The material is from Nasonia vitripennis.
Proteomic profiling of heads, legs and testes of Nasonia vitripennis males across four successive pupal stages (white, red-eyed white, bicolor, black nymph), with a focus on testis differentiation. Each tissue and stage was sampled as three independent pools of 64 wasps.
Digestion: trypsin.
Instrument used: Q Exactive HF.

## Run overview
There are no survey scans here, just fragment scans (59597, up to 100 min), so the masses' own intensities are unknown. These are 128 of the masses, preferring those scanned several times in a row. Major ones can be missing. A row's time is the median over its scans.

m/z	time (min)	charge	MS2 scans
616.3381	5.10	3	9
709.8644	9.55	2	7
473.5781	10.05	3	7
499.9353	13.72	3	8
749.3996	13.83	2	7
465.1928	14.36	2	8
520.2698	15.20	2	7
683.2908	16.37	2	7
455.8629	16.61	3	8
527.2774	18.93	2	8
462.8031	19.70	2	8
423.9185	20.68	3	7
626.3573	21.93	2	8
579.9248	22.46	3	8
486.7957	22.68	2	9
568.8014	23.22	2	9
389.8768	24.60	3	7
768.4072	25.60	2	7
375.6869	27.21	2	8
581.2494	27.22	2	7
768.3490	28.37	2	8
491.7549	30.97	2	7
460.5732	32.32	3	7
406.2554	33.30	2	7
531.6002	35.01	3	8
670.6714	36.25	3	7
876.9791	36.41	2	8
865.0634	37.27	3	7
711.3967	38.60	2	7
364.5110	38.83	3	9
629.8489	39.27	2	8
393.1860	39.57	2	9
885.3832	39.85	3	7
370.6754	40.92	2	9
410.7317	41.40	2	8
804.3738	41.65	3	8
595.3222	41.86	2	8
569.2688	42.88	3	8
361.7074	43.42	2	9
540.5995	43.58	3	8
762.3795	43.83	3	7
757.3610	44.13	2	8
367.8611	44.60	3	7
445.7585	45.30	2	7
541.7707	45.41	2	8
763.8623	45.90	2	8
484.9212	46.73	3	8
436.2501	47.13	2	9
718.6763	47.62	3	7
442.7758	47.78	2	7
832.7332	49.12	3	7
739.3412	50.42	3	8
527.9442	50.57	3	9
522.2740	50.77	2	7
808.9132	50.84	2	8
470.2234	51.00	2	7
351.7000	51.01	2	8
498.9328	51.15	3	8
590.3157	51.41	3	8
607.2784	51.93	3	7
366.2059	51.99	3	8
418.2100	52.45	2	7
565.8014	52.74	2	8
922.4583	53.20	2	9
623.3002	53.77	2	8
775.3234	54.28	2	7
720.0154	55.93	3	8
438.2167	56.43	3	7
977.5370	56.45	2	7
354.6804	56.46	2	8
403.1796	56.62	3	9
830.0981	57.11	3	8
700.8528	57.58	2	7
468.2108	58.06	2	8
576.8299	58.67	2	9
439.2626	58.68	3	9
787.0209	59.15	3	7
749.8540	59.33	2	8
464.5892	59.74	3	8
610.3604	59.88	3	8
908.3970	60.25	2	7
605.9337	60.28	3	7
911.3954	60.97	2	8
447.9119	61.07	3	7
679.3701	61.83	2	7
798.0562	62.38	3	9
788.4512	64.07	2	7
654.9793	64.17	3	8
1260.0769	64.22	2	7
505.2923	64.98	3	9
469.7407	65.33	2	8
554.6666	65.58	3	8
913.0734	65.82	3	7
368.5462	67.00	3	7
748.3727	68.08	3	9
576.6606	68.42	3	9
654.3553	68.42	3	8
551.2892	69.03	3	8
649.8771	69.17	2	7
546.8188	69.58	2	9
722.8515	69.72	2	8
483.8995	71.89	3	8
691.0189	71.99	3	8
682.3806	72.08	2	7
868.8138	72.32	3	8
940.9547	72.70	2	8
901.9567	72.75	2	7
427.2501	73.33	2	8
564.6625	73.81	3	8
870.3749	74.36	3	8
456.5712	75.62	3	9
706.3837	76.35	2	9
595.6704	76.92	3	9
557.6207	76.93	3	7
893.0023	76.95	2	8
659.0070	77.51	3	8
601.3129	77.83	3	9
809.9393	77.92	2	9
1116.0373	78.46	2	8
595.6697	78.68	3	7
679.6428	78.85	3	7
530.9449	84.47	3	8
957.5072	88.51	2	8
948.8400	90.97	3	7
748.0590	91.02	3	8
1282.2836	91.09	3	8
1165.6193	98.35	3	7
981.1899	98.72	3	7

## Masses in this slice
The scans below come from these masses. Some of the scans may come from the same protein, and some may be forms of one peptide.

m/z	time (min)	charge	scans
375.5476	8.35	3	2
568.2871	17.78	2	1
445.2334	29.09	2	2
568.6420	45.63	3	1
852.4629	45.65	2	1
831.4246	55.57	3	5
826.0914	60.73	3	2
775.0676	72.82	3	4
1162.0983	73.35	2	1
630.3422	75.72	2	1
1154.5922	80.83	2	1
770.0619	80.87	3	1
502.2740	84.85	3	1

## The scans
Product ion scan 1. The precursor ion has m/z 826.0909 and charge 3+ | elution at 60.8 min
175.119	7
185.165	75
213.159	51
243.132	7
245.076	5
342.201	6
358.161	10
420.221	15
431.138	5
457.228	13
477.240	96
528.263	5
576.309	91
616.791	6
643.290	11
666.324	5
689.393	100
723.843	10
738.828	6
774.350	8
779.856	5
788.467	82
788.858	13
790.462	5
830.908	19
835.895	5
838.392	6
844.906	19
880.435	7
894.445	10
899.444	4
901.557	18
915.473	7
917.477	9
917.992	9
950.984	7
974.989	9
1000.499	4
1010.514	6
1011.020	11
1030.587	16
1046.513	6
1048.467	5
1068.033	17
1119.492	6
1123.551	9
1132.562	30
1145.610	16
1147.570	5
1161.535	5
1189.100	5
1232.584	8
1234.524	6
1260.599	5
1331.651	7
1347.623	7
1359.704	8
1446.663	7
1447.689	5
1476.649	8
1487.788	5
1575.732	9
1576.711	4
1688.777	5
Identified fragments:
  689.393 y7
  477.240 y5
  576.309 y6
  788.467 y8
  185.165 a2
  213.159 b2
  1132.562 y21++
  844.906 b15++
  901.557 y9
  1068.033 y20++
  1030.587 y10
  1145.610 y11
  420.221 y4
  457.228 b4
  1011.020 y19++ isotope
  643.290 b6
  894.445 b16++
  723.843 b13++
  358.161 int(LED)
  1123.551 y21-H2O++
  974.989 y18++
  1575.732 b14
  917.477 y17++
  1232.584 b11
  1359.704 y13
  950.984 b17++
  1331.651 b12
  175.119 y1
  1446.663 b13
  243.132 int(LE)
  1010.514 y19++
  616.791 b11++
  342.201 b3
  1487.788 y14
  245.076 int(ED)
  1688.777 b15
  431.138 int(EDAD)
  666.324 b12++
  779.856 b14-NH3++
  835.895 b15-H2O++
  528.263 b5
  1189.100 y22++
  1000.499 b18++
Rank 1: VLEDADMSKKDVDEIVLVGGSTR
Assignment confidence: 99%
Next best: none

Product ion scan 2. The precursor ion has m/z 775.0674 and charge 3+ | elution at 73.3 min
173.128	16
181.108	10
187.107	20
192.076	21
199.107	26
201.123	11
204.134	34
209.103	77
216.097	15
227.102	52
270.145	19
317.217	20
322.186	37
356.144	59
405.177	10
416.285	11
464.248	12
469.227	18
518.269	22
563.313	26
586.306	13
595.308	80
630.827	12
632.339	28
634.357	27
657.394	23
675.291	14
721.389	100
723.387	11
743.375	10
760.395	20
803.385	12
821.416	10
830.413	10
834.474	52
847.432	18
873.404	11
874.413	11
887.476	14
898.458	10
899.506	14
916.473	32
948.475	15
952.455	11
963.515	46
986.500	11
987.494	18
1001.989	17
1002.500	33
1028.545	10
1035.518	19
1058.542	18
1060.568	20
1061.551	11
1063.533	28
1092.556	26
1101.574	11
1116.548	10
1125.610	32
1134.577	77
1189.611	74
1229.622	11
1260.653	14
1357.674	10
Identified fragments:
  721.389 y7
  595.308 y11++
  1134.577 b11
  1189.611 y11
  356.144 int(PEE)
  227.102 int(PE)
  834.474 y8
  963.515 y9
  204.134 y2
  1125.610 y11-CH4SO
  916.473 b9
  1063.533 b10
  634.357 y6
  563.313 y11-CH4SO++
  1092.556 y10
  199.107 int(PE-CO)
  657.394 y7-CH4SO
  317.217 y3
  187.107 b2
  270.145 b3-H2O
  469.227 int(PEEI)
  173.128 int(IS-CO)
  216.097 int(SQ)
  675.291 b7
  1260.653 y12
  586.306 y11-H2O++
  803.385 b8
  630.827 y12++
  201.123 int(IS)
  416.285 y4
  405.177 int(SAM(ox)V)
  898.458 b9-H2O
Rank 1: VSTSQGDKIFAPEEISAM(ox)VLGK
Assignment confidence: 99%
Next best: none
Looks chimeric with: AHIVFDFHQQVDQLQELEK (3+, m/z 775.40): b2 209.103, b3 322.186, b7 830.413, y7 887.476, y8 1002.500, y9 1101.574

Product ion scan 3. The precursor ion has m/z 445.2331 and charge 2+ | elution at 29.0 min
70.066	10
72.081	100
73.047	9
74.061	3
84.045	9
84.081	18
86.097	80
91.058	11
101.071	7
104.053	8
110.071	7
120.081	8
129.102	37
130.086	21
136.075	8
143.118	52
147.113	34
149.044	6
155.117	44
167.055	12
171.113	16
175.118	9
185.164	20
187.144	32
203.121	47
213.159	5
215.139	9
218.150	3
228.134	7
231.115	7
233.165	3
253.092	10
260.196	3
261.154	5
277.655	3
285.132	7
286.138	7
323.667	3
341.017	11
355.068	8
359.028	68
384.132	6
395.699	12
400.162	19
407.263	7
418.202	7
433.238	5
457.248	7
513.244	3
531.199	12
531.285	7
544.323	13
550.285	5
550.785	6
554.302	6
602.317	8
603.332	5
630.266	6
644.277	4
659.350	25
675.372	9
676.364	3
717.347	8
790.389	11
Identified fragments:
  72.081 immonium V
  86.097 immonium L/I
  203.121 a2
  129.102 y1-H2O
  147.113 y1
  659.350 y5
  130.086 y1-NH3
  400.162 int(DHF)
  84.081 immonium K-NH3
  544.323 y4
  395.699 y6++
  531.199 int(MDHF)
  790.389 y6
  253.092 int(DH)
  120.081 immonium F
  104.053 immonium M
  110.071 immonium H
  407.263 y3
  285.132 int(HF)
  231.115 b2
  384.132 int(MDH)
  630.266 b5
  513.244 int(DHFI)
  260.196 y2
Rank 1: VMDHFIK
Assignment confidence: 99%
Next best: none

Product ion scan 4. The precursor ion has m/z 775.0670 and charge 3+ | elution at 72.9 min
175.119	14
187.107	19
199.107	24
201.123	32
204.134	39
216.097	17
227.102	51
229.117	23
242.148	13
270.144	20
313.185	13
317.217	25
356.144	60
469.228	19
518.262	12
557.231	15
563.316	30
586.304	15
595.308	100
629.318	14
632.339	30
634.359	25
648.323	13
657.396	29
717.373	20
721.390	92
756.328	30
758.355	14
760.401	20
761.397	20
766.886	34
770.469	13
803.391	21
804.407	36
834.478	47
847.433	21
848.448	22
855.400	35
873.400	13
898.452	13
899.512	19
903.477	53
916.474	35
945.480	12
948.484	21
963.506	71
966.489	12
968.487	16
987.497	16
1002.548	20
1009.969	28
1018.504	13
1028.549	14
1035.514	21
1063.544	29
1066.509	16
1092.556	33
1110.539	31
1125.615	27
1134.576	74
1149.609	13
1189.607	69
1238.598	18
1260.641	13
Same precursor as scan 2 and at about the same time. Recurring here: that scan's y6, y7, y8, y9, y10, y11, y11++ and y12.
Identified fragments:
  595.308 y11++
  721.390 y7
  1134.576 b11
  963.506 y9
  1189.607 y11
  356.144 int(PEE)
  227.102 int(PE)
  834.478 y8
  204.134 y2
  916.474 b9
  1092.556 y10
  201.123 int(IS)
  563.316 y5
  1063.544 b10
  1125.615 y11-CH4SO
  634.359 y6
  317.217 y3
  199.107 int(PE-CO)
  803.391 b8
  270.144 b3-H2O
  899.512 y9-CH4SO
  469.228 int(PEEI)
  187.107 b2
  216.097 int(SQ)
  586.304 y11-H2O++
  1260.641 y12
  1018.504 y19++
  770.469 y8-CH4SO
  898.452 b9-H2O
  966.489 y18-NH3++
Rank 1: VSTSQGDKIFAPEEISAM(ox)VLGK
Assignment confidence: 99%
Next best: none

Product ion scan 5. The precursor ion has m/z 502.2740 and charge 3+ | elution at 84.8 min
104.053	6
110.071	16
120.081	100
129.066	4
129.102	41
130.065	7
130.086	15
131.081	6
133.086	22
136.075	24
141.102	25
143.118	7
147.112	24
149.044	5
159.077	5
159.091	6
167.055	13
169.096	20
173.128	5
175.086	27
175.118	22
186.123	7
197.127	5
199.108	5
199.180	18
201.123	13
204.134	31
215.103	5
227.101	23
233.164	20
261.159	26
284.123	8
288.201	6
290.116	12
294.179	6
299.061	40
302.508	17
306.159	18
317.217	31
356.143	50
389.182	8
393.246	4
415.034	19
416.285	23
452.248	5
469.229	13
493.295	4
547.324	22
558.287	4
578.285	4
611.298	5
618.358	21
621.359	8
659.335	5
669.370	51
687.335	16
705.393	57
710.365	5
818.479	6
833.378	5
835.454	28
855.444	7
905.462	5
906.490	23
Relative to scan 2, the neutral mass is about 818.38 Da lighter. Recurring here: scan 2's y2, y3 and y4.
Identified fragments:
  120.081 immonium F
  705.393 y7
  356.143 int(PEE)
  129.102 y1-H2O
  317.217 y3
  204.134 y2
  261.159 b2
  147.112 y1
  416.285 y4
  547.324 y5
  618.358 y6
  233.164 a2
  687.335 b6
  130.086 y1-NH3
  469.229 int(PEEI)
  290.116 int(SAM)
  389.182 int(SAMV)
  186.123 y2-H2O
  818.479 y8
  104.053 immonium M
  659.335 a6
  558.287 b5
Rank 1: IFAPEEISAMVLGK
Assignment confidence: 99%
Next best: none

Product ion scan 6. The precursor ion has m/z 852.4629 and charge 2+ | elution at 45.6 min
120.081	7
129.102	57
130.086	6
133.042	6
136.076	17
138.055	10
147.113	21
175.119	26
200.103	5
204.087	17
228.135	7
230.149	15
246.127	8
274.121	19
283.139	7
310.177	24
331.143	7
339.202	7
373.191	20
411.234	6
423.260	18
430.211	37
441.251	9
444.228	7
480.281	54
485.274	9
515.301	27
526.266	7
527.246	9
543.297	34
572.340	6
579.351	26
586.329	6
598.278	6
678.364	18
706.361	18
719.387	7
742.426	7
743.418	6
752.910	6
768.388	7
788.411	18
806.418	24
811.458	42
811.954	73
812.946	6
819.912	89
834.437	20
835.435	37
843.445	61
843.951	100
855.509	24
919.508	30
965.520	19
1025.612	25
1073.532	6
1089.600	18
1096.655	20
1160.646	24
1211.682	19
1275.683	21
Identified fragments:
  843.951 p-NH3++
  843.445 p-H2O++
  919.508 y8
  175.119 y1
  1025.612 y10-CH4SO
  855.509 y8-CH4SO
  806.418 y7
  1160.646 y11
  1275.683 y12
  788.411 y7-H2O
  1089.600 y10
  527.246 b5-NH3
  526.266 b5-H2O
  768.388 b8-NH3
  719.387 y6
  283.139 b3-H2O
  598.278 b6-NH3
  752.910 y14++
  411.234 b4-H2O
  200.103 b2
Rank 1: QATKDAGIISGLQVM(ox)R
Assignment confidence: 99%
Next best: none

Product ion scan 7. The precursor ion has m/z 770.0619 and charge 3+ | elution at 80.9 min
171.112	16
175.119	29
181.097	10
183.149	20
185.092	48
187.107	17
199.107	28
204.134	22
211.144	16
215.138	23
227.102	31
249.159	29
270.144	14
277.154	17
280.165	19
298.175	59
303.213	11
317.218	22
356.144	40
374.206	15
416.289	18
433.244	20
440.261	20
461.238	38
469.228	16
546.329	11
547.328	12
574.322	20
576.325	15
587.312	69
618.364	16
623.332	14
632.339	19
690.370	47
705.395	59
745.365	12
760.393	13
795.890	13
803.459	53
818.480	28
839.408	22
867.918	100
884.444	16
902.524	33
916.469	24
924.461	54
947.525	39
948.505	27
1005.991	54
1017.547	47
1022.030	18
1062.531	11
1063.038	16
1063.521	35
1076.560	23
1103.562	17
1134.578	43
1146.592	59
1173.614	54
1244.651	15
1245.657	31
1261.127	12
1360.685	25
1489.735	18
Identified fragments:
  587.312 y11++
  705.395 y7
  1173.614 y11
  1134.578 b11
  356.144 int(PEE)
  947.525 y9
  818.480 y8
  1360.685 b13
  916.469 b9
  1076.560 y10
  317.218 y3
  204.134 y2
  416.289 y4
  1489.735 b14
  187.107 b2
  618.364 y6
  469.228 int(PEEI)
  1244.651 y12
  270.144 b3-H2O
  745.365 b14++
  547.328 y5
Rank 1: VSTSQGDKIFAPEEISAMVLGK picked at isotope +1
Assignment confidence: 90%
Next best: none
Looks chimeric with: SPIYLGSTEDVEDVLNC(cam)IKR (3+, m/z 770.05): y1 175.119, b2 185.092, b3 298.175, y2 303.213, b4 461.238, b5 574.322, y4 576.325, y5 690.370, y6 803.459, y7 902.524, y8 1017.547, y9 1146.592, y10 1245.657

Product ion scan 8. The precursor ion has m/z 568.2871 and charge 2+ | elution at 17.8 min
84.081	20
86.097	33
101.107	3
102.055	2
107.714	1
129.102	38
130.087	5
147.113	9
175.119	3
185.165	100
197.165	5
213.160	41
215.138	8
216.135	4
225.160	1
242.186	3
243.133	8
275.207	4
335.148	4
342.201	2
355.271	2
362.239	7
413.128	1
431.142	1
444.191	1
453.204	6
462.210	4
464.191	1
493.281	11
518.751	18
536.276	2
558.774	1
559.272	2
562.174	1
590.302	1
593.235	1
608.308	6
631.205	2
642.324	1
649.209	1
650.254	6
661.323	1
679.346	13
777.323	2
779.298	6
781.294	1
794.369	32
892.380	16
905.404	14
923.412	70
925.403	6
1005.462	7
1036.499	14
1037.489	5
Compared with scan 1, the neutral mass is about 1340.69 Da lighter. Shared peaks include that scan's b2 and b3. Shifted by that mass, divided by the ion's charge: that scan's y21++ to 462.210 (y8++ here), y22++ to 518.751 (y9++ here).
Identified fragments:
  185.165 a2
  923.412 y8
  213.160 b2
  129.102 y1-H2O
  86.097 immonium L/I
  794.369 y7
  84.081 immonium K-NH3
  518.751 y9++
  905.404 y8-H2O
  1036.499 y9
  679.346 y6
  493.281 y4
  147.113 y1
  243.133 int(LE)
  215.138 int(LE-CO)
  362.239 y3
  608.308 y5
  453.204 y8-H2O++
  130.087 y1-NH3
  216.135 int(SK)
  275.207 y2
  462.210 y8++
  101.107 immonium K
  102.055 immonium E
  342.201 b3
  431.142 int(EDAD)
  590.302 y5-H2O
Rank 1: VLEDADMSKK
Assignment confidence: 99%
Next best: none

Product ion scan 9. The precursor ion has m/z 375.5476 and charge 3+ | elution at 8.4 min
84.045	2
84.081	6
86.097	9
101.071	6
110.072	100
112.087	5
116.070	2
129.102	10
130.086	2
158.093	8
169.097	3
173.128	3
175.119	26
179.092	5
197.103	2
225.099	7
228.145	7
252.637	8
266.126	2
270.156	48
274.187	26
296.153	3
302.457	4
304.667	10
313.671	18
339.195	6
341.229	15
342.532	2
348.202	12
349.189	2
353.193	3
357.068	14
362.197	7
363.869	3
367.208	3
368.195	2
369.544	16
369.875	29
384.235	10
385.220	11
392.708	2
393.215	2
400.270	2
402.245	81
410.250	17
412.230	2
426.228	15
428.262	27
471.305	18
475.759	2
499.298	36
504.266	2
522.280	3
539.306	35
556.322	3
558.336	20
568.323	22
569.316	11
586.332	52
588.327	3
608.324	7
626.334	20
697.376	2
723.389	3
Identified fragments:
  110.072 immonium H
  402.245 y3
  586.332 b6
  270.156 y4++
  499.298 b5
  539.306 y4
  369.875 p-NH3+++
  428.262 b4
  274.187 y2
  175.119 y1
  568.323 b6-H2O
  626.334 y5
  558.336 a6
  313.671 y5++
  471.305 a5
  410.250 b4-H2O
  369.544 p-H2O+++
  341.229 b3
  426.228 b8++
  385.220 y3-NH3
  384.235 y3-H2O
  304.667 y5-H2O++
  86.097 immonium L/I
  158.093 y1-NH3
  608.324 y5-H2O
  362.197 b7++
  228.145 b2
  225.099 int(SH)
  101.071 immonium Q
  112.087 immonium R-NH3
  723.389 b7
  522.280 y4-NH3
  353.193 b7-H2O++
  392.708 y7++
  84.045 immonium Q-NH3
  349.189 y6++
  475.759 b9++
  197.103 int(SH-CO)
  266.126 int(HQ)
  697.376 y6
Rank 1: RALSASHQVR
Assignment confidence: 99%
Next best: none

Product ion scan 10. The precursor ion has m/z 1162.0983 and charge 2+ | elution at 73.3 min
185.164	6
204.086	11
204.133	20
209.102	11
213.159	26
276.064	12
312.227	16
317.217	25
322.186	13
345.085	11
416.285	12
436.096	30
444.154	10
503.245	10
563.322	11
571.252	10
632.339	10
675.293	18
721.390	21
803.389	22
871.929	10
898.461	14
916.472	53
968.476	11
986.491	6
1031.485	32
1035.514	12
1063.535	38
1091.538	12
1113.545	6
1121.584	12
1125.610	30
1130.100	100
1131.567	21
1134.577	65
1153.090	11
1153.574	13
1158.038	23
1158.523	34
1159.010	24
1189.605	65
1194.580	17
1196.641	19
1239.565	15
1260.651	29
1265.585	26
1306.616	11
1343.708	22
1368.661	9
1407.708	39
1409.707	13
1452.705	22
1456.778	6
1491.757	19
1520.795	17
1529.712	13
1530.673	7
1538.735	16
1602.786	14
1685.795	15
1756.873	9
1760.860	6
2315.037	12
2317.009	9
Same neutral mass as scan 2, at another charge and at about the same time. Recurring here: scan 2's b10, b11, y2, y3, y4, y7, y11 and y12.
Identified fragments:
  1134.577 b11
  1189.605 y11
  916.472 b9
  1407.708 y13
  1063.535 b10
  1125.610 y11-CH4SO
  1260.651 y12
  213.159 int(VL)
  317.217 y3
  803.389 b8
  1343.708 y13-CH4SO
  721.390 y7
  204.133 y2
  1196.641 y12-CH4SO
  675.293 b7
  1520.795 y14
  898.461 b9-H2O
  1602.786 b15
  1153.574 p-NH3++
  416.285 y4
  563.322 y5
  1153.090 p-H2O++
  503.245 b5
  871.929 b17-H2O++
  185.164 int(VL-CO)
  1760.860 b17
Rank 1: VSTSQGDKIFAPEEISAM(ox)VLGK
Assignment confidence: 99%
Next best: none
Looks chimeric with: C(cam)DC(cam)VATSTLYPVC(cam)GTDGVTYPHPSYIYC(cam)TK (3+, m/z 1162.51): b2 276.064, b3 436.096, y4 571.252, y8 1031.485, y10 1265.585, y14 1685.795, y20 2315.037

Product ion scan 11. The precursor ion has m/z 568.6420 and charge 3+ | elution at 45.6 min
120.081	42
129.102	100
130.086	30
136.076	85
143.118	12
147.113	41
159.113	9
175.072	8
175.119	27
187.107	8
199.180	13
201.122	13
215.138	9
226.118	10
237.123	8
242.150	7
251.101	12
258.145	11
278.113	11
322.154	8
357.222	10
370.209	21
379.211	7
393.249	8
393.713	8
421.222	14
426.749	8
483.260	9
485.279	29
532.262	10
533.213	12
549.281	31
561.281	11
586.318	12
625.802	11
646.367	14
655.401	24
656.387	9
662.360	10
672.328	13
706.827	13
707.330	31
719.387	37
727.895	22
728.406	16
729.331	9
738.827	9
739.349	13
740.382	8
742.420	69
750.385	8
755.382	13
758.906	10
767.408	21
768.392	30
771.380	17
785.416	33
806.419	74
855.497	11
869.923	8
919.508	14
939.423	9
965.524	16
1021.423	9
Same neutral mass as scan 6, in a different charge state and at about the same time. The peaks in common include that scan's y1, y6, y7 and y8.
Identified fragments:
  806.419 y7
  742.420 y7-CH4SO
  719.387 y6
  785.416 b8
  549.281 y4
  768.392 b8-NH3
  485.279 y4-CH4SO
  175.119 y1
  767.408 b8-H2O
  421.222 y3
  919.508 y8
  672.328 b7
  258.145 int(ISG)
  662.360 y5
  357.222 y3-CH4SO
  322.154 y2
  242.150 int(AGI)
Rank 1: QATKDAGIISGLQVM(ox)R
Assignment confidence: 99%
Next best: none

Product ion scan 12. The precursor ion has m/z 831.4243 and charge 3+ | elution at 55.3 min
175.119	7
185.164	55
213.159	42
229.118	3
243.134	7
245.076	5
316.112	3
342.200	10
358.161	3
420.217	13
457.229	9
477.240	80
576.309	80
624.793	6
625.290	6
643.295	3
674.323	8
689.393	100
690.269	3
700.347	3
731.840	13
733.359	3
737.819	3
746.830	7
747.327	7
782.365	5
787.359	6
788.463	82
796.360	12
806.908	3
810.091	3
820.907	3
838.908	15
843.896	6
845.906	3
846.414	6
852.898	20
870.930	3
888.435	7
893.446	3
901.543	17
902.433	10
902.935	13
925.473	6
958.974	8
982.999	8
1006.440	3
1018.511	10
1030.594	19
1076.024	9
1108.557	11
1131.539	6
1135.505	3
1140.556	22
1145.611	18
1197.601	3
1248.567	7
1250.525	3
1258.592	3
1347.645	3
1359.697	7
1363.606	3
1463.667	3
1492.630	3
Compared with scan 1, the neutral mass is about 16.00 Da heavier. The peaks in common include that scan's y5, y6, y7, y8, y9, y10, y11 and y13. Shifted by that mass, divided by the ion's charge: that scan's b11 to 1248.567, b11++ to 624.793, b12 to 1347.645, b12++ to 674.323, b13++ to 731.840.
Identified fragments:
  689.393 y7
  788.463 y8
  576.309 y6
  477.240 y5
  185.164 a2
  213.159 b2
  1140.556 y21++
  852.898 b15++
  1030.594 y10
  1145.611 y11
  901.543 y9
  902.935 b16++ isotope
  420.217 y4
  731.840 b13++
  796.360 b14++
  1108.557 y21-CH4SO++
  902.433 b16++
  1018.511 y19++
  342.200 b3
  1076.024 y20++
  457.229 b4
  958.974 b17++
  982.999 y18++
  674.323 b12++
  243.134 int(LE)
  175.119 y1
  1359.697 y13
  1248.567 b11
  787.359 b14-H2O++
  925.473 y17++
  1131.539 y21-H2O++
  625.290 b6-H2O
  624.793 b11++
  843.896 b15-H2O++
  245.076 int(ED)
  358.161 int(LED)
  893.446 b16-H2O++
  1347.645 b12
  316.112 int(EDA)
  643.295 b6
  810.091 p-CH4SO+++
Rank 1: VLEDADM(ox)SKKDVDEIVLVGGSTR
Assignment confidence: 99%
Next best: none

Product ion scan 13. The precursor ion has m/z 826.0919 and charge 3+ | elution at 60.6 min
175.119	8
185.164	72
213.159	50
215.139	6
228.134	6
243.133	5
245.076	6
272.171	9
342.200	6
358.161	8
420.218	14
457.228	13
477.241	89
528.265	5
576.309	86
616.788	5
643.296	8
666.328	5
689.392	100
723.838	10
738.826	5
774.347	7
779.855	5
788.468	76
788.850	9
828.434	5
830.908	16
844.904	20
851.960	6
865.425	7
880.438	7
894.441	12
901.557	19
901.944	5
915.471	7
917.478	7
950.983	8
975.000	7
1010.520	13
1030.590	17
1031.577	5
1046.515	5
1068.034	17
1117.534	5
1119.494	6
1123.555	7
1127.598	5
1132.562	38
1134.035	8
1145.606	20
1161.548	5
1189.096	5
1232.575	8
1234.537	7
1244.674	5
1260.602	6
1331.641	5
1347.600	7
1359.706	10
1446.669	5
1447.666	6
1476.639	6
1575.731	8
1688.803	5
Same precursor as scan 1 and at about the same time. Shared peaks include scan 1's y11, y13, y17++, y18++, y19++, y20++, y21++ and y22++.
Identified fragments:
  689.392 y7
  477.241 y5
  576.309 y6
  788.468 y8
  185.164 a2
  213.159 b2
  1132.562 y21++
  1145.606 y11
  844.904 b15++
  901.557 y9
  1068.034 y20++
  1030.590 y10
  420.218 y4
  1010.520 y19++
  457.228 b4
  894.441 b16++
  723.838 b13++
  1359.706 y13
  950.983 b17++
  358.161 int(LED)
  643.296 b6
  175.119 y1
  1575.731 b14
  1232.575 b11
  1123.555 y21-H2O++
  774.347 b7
  917.478 y17++
  975.000 y18++
  342.200 b3
  215.139 int(LE-CO)
  245.076 int(ED)
  851.960 y16++
  1447.666 b13 isotope
  1331.641 b12
  1189.096 y22++
  666.328 b12++
  1688.803 b15
  243.133 int(LE)
  1446.669 b13
  1244.674 y12
  779.855 b14-NH3++
  616.788 b11++
  528.265 b5
  1117.534 b10
  1127.598 y11-H2O
Rank 1: VLEDADMSKKDVDEIVLVGGSTR
Assignment confidence: 99%
Next best: none

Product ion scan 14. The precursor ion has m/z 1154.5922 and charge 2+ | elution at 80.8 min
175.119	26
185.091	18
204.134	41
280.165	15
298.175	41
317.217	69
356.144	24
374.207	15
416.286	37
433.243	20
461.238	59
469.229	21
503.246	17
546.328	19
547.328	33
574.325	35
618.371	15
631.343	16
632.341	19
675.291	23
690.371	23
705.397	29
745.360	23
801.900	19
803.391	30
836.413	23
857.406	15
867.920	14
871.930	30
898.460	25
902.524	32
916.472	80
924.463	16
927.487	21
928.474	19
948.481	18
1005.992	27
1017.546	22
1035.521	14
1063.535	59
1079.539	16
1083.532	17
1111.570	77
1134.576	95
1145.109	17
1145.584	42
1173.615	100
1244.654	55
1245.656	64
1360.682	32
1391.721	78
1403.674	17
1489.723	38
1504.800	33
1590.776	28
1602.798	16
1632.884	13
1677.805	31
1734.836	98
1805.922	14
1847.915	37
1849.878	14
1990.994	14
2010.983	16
Identified fragments:
  1173.615 y11
  1134.576 b11
  916.472 b9
  1391.721 y13
  317.217 y3
  1245.656 y12 isotope
  1063.535 b10
  1244.654 y12
  1145.584 p-NH3++
  204.134 y2
  1489.723 b14
  416.286 y4
  547.328 y5
  1504.800 y14
  1360.682 b13
  803.391 b8
  871.930 b17-H2O++
  705.397 y7
  898.460 b9-H2O
  356.144 int(PEE)
  745.360 b14++
  675.291 b7
  836.413 b16-H2O++
  469.229 int(PEEI)
  801.900 b15++
  503.246 b5
  1145.109 p-H2O++
  1602.798 b15
  618.371 y6
  1990.994 b19
  1632.884 y15
Rank 1: VSTSQGDKIFAPEEISAMVLGK picked at isotope +1
Assignment confidence: 99%
Next best: none

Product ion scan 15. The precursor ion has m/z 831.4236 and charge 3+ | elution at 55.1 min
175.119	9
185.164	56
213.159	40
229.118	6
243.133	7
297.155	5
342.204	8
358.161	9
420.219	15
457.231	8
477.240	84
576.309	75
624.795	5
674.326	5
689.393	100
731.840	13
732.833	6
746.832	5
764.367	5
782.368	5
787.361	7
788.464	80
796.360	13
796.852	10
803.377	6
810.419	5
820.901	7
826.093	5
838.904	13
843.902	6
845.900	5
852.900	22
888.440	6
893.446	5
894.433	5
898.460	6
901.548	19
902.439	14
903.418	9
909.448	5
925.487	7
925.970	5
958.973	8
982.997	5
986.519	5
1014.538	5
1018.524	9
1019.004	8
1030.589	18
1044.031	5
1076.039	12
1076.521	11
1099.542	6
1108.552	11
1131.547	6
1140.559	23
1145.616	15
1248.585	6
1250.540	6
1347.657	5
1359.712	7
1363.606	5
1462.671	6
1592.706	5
The same precursor as scan 12 and at about the same time. The peaks in common include scan 12's y10, y11, y13, y17++, y18++, y19++, y20++ and y21++.
Identified fragments:
  689.393 y7
  477.240 y5
  788.464 y8
  576.309 y6
  185.164 a2
  213.159 b2
  1140.559 y21++
  852.900 b15++
  901.548 y9
  1030.589 y10
  420.219 y4
  1145.616 y11
  902.439 b16++
  796.360 b14++
  731.840 b13++
  1076.039 y20++
  1108.552 y21-CH4SO++
  1018.524 y19++
  358.161 int(LED)
  175.119 y1
  958.973 b17++
  457.231 b4
  342.204 b3
  787.361 b14-H2O++
  925.487 y17++
  1359.712 y13
  243.133 int(LE)
  1248.585 b11
  1131.547 y21-H2O++
  1462.671 b13
  843.902 b15-H2O++
  624.795 b11++
  674.326 b12++
  1044.031 y20-CH4SO++
  1347.657 b12
  982.997 y18++
  986.519 y19-CH4SO++
Rank 1: VLEDADM(ox)SKKDVDEIVLVGGSTR
Assignment confidence: 99%
Next best: none

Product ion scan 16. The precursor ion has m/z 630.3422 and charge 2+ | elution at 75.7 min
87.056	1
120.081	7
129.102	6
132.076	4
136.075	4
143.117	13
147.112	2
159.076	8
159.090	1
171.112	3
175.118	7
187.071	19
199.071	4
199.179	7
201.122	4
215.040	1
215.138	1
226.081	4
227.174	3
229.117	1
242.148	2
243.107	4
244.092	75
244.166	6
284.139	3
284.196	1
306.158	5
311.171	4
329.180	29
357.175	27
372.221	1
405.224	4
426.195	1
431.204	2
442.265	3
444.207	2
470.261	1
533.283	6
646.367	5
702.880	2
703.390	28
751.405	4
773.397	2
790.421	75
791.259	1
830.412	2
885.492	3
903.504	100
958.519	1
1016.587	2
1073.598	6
Identified fragments:
  903.504 y8
  790.421 y7
  244.092 b3
  329.180 a4
  703.390 y6
  357.175 b4
  187.071 b2
  143.117 int(GI-CO)
  159.076 a2
  199.179 int(II-CO)
  175.118 y1
  533.283 y4
  306.158 y2
  646.367 y5
  226.081 b3-H2O
  405.224 y3
  201.122 int(IS)
  171.112 int(GI)
  227.174 int(II)
  885.492 y8-H2O
  442.265 a5
  1016.587 y9
  242.148 int(LQ)
  773.397 y7-NH3
  470.261 b5
  284.196 int(GII)
Rank 1: DAGIISGLQVMR
Assignment confidence: 99%
Next best: none

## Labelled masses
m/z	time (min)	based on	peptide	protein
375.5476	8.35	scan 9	RALSASHQVR	Delta-aminolevulinic acid dehydratase (A0A7M7G5S9)
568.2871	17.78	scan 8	VLEDADMSKK	Delta-aminolevulinic acid dehydratase (A0A7M7G5S9)
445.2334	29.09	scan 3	VMDHFIK	Delta-aminolevulinic acid dehydratase (A0A7M7G5S9)
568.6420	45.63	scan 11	QATKDAGIISGLQVM(ox)R	Delta-aminolevulinic acid dehydratase (A0A7M7G5S9)
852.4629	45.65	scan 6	QATKDAGIISGLQVM(ox)R	Delta-aminolevulinic acid dehydratase (A0A7M7G5S9)
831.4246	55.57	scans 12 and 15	VLEDADM(ox)SKKDVDEIVLVGGSTR	Delta-aminolevulinic acid dehydratase (A0A7M7G5S9)
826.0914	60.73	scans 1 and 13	VLEDADMSKKDVDEIVLVGGSTR	Delta-aminolevulinic acid dehydratase (A0A7M7G5S9)
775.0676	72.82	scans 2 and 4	VSTSQGDKIFAPEEISAM(ox)VLGK	Delta-aminolevulinic acid dehydratase (A0A7M7G5S9)
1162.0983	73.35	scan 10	VSTSQGDKIFAPEEISAM(ox)VLGK	Delta-aminolevulinic acid dehydratase (A0A7M7G5S9)
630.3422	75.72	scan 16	DAGIISGLQVMR	Delta-aminolevulinic acid dehydratase (A0A7M7G5S9)
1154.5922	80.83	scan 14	VSTSQGDKIFAPEEISAMVLGK picked at isotope +1	Delta-aminolevulinic acid dehydratase (A0A7M7G5S9)
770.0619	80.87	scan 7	VSTSQGDKIFAPEEISAMVLGK picked at isotope +1	Delta-aminolevulinic acid dehydratase (A0A7M7G5S9)
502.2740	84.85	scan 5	IFAPEEISAMVLGK	Delta-aminolevulinic acid dehydratase (A0A7M7G5S9)

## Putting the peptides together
- Scans 1, 2, 3, 4, 5, 6, 7, 8, 9, 10, 11, 12, 13, 14, 15 and 16: 8 peptides of Delta-aminolevulinic acid dehydratase (100120866, A0A7M7G5S9). These scans cover residues 437-458, 488-503, 568-574, 603-612 and 651-673 of its 964 residues.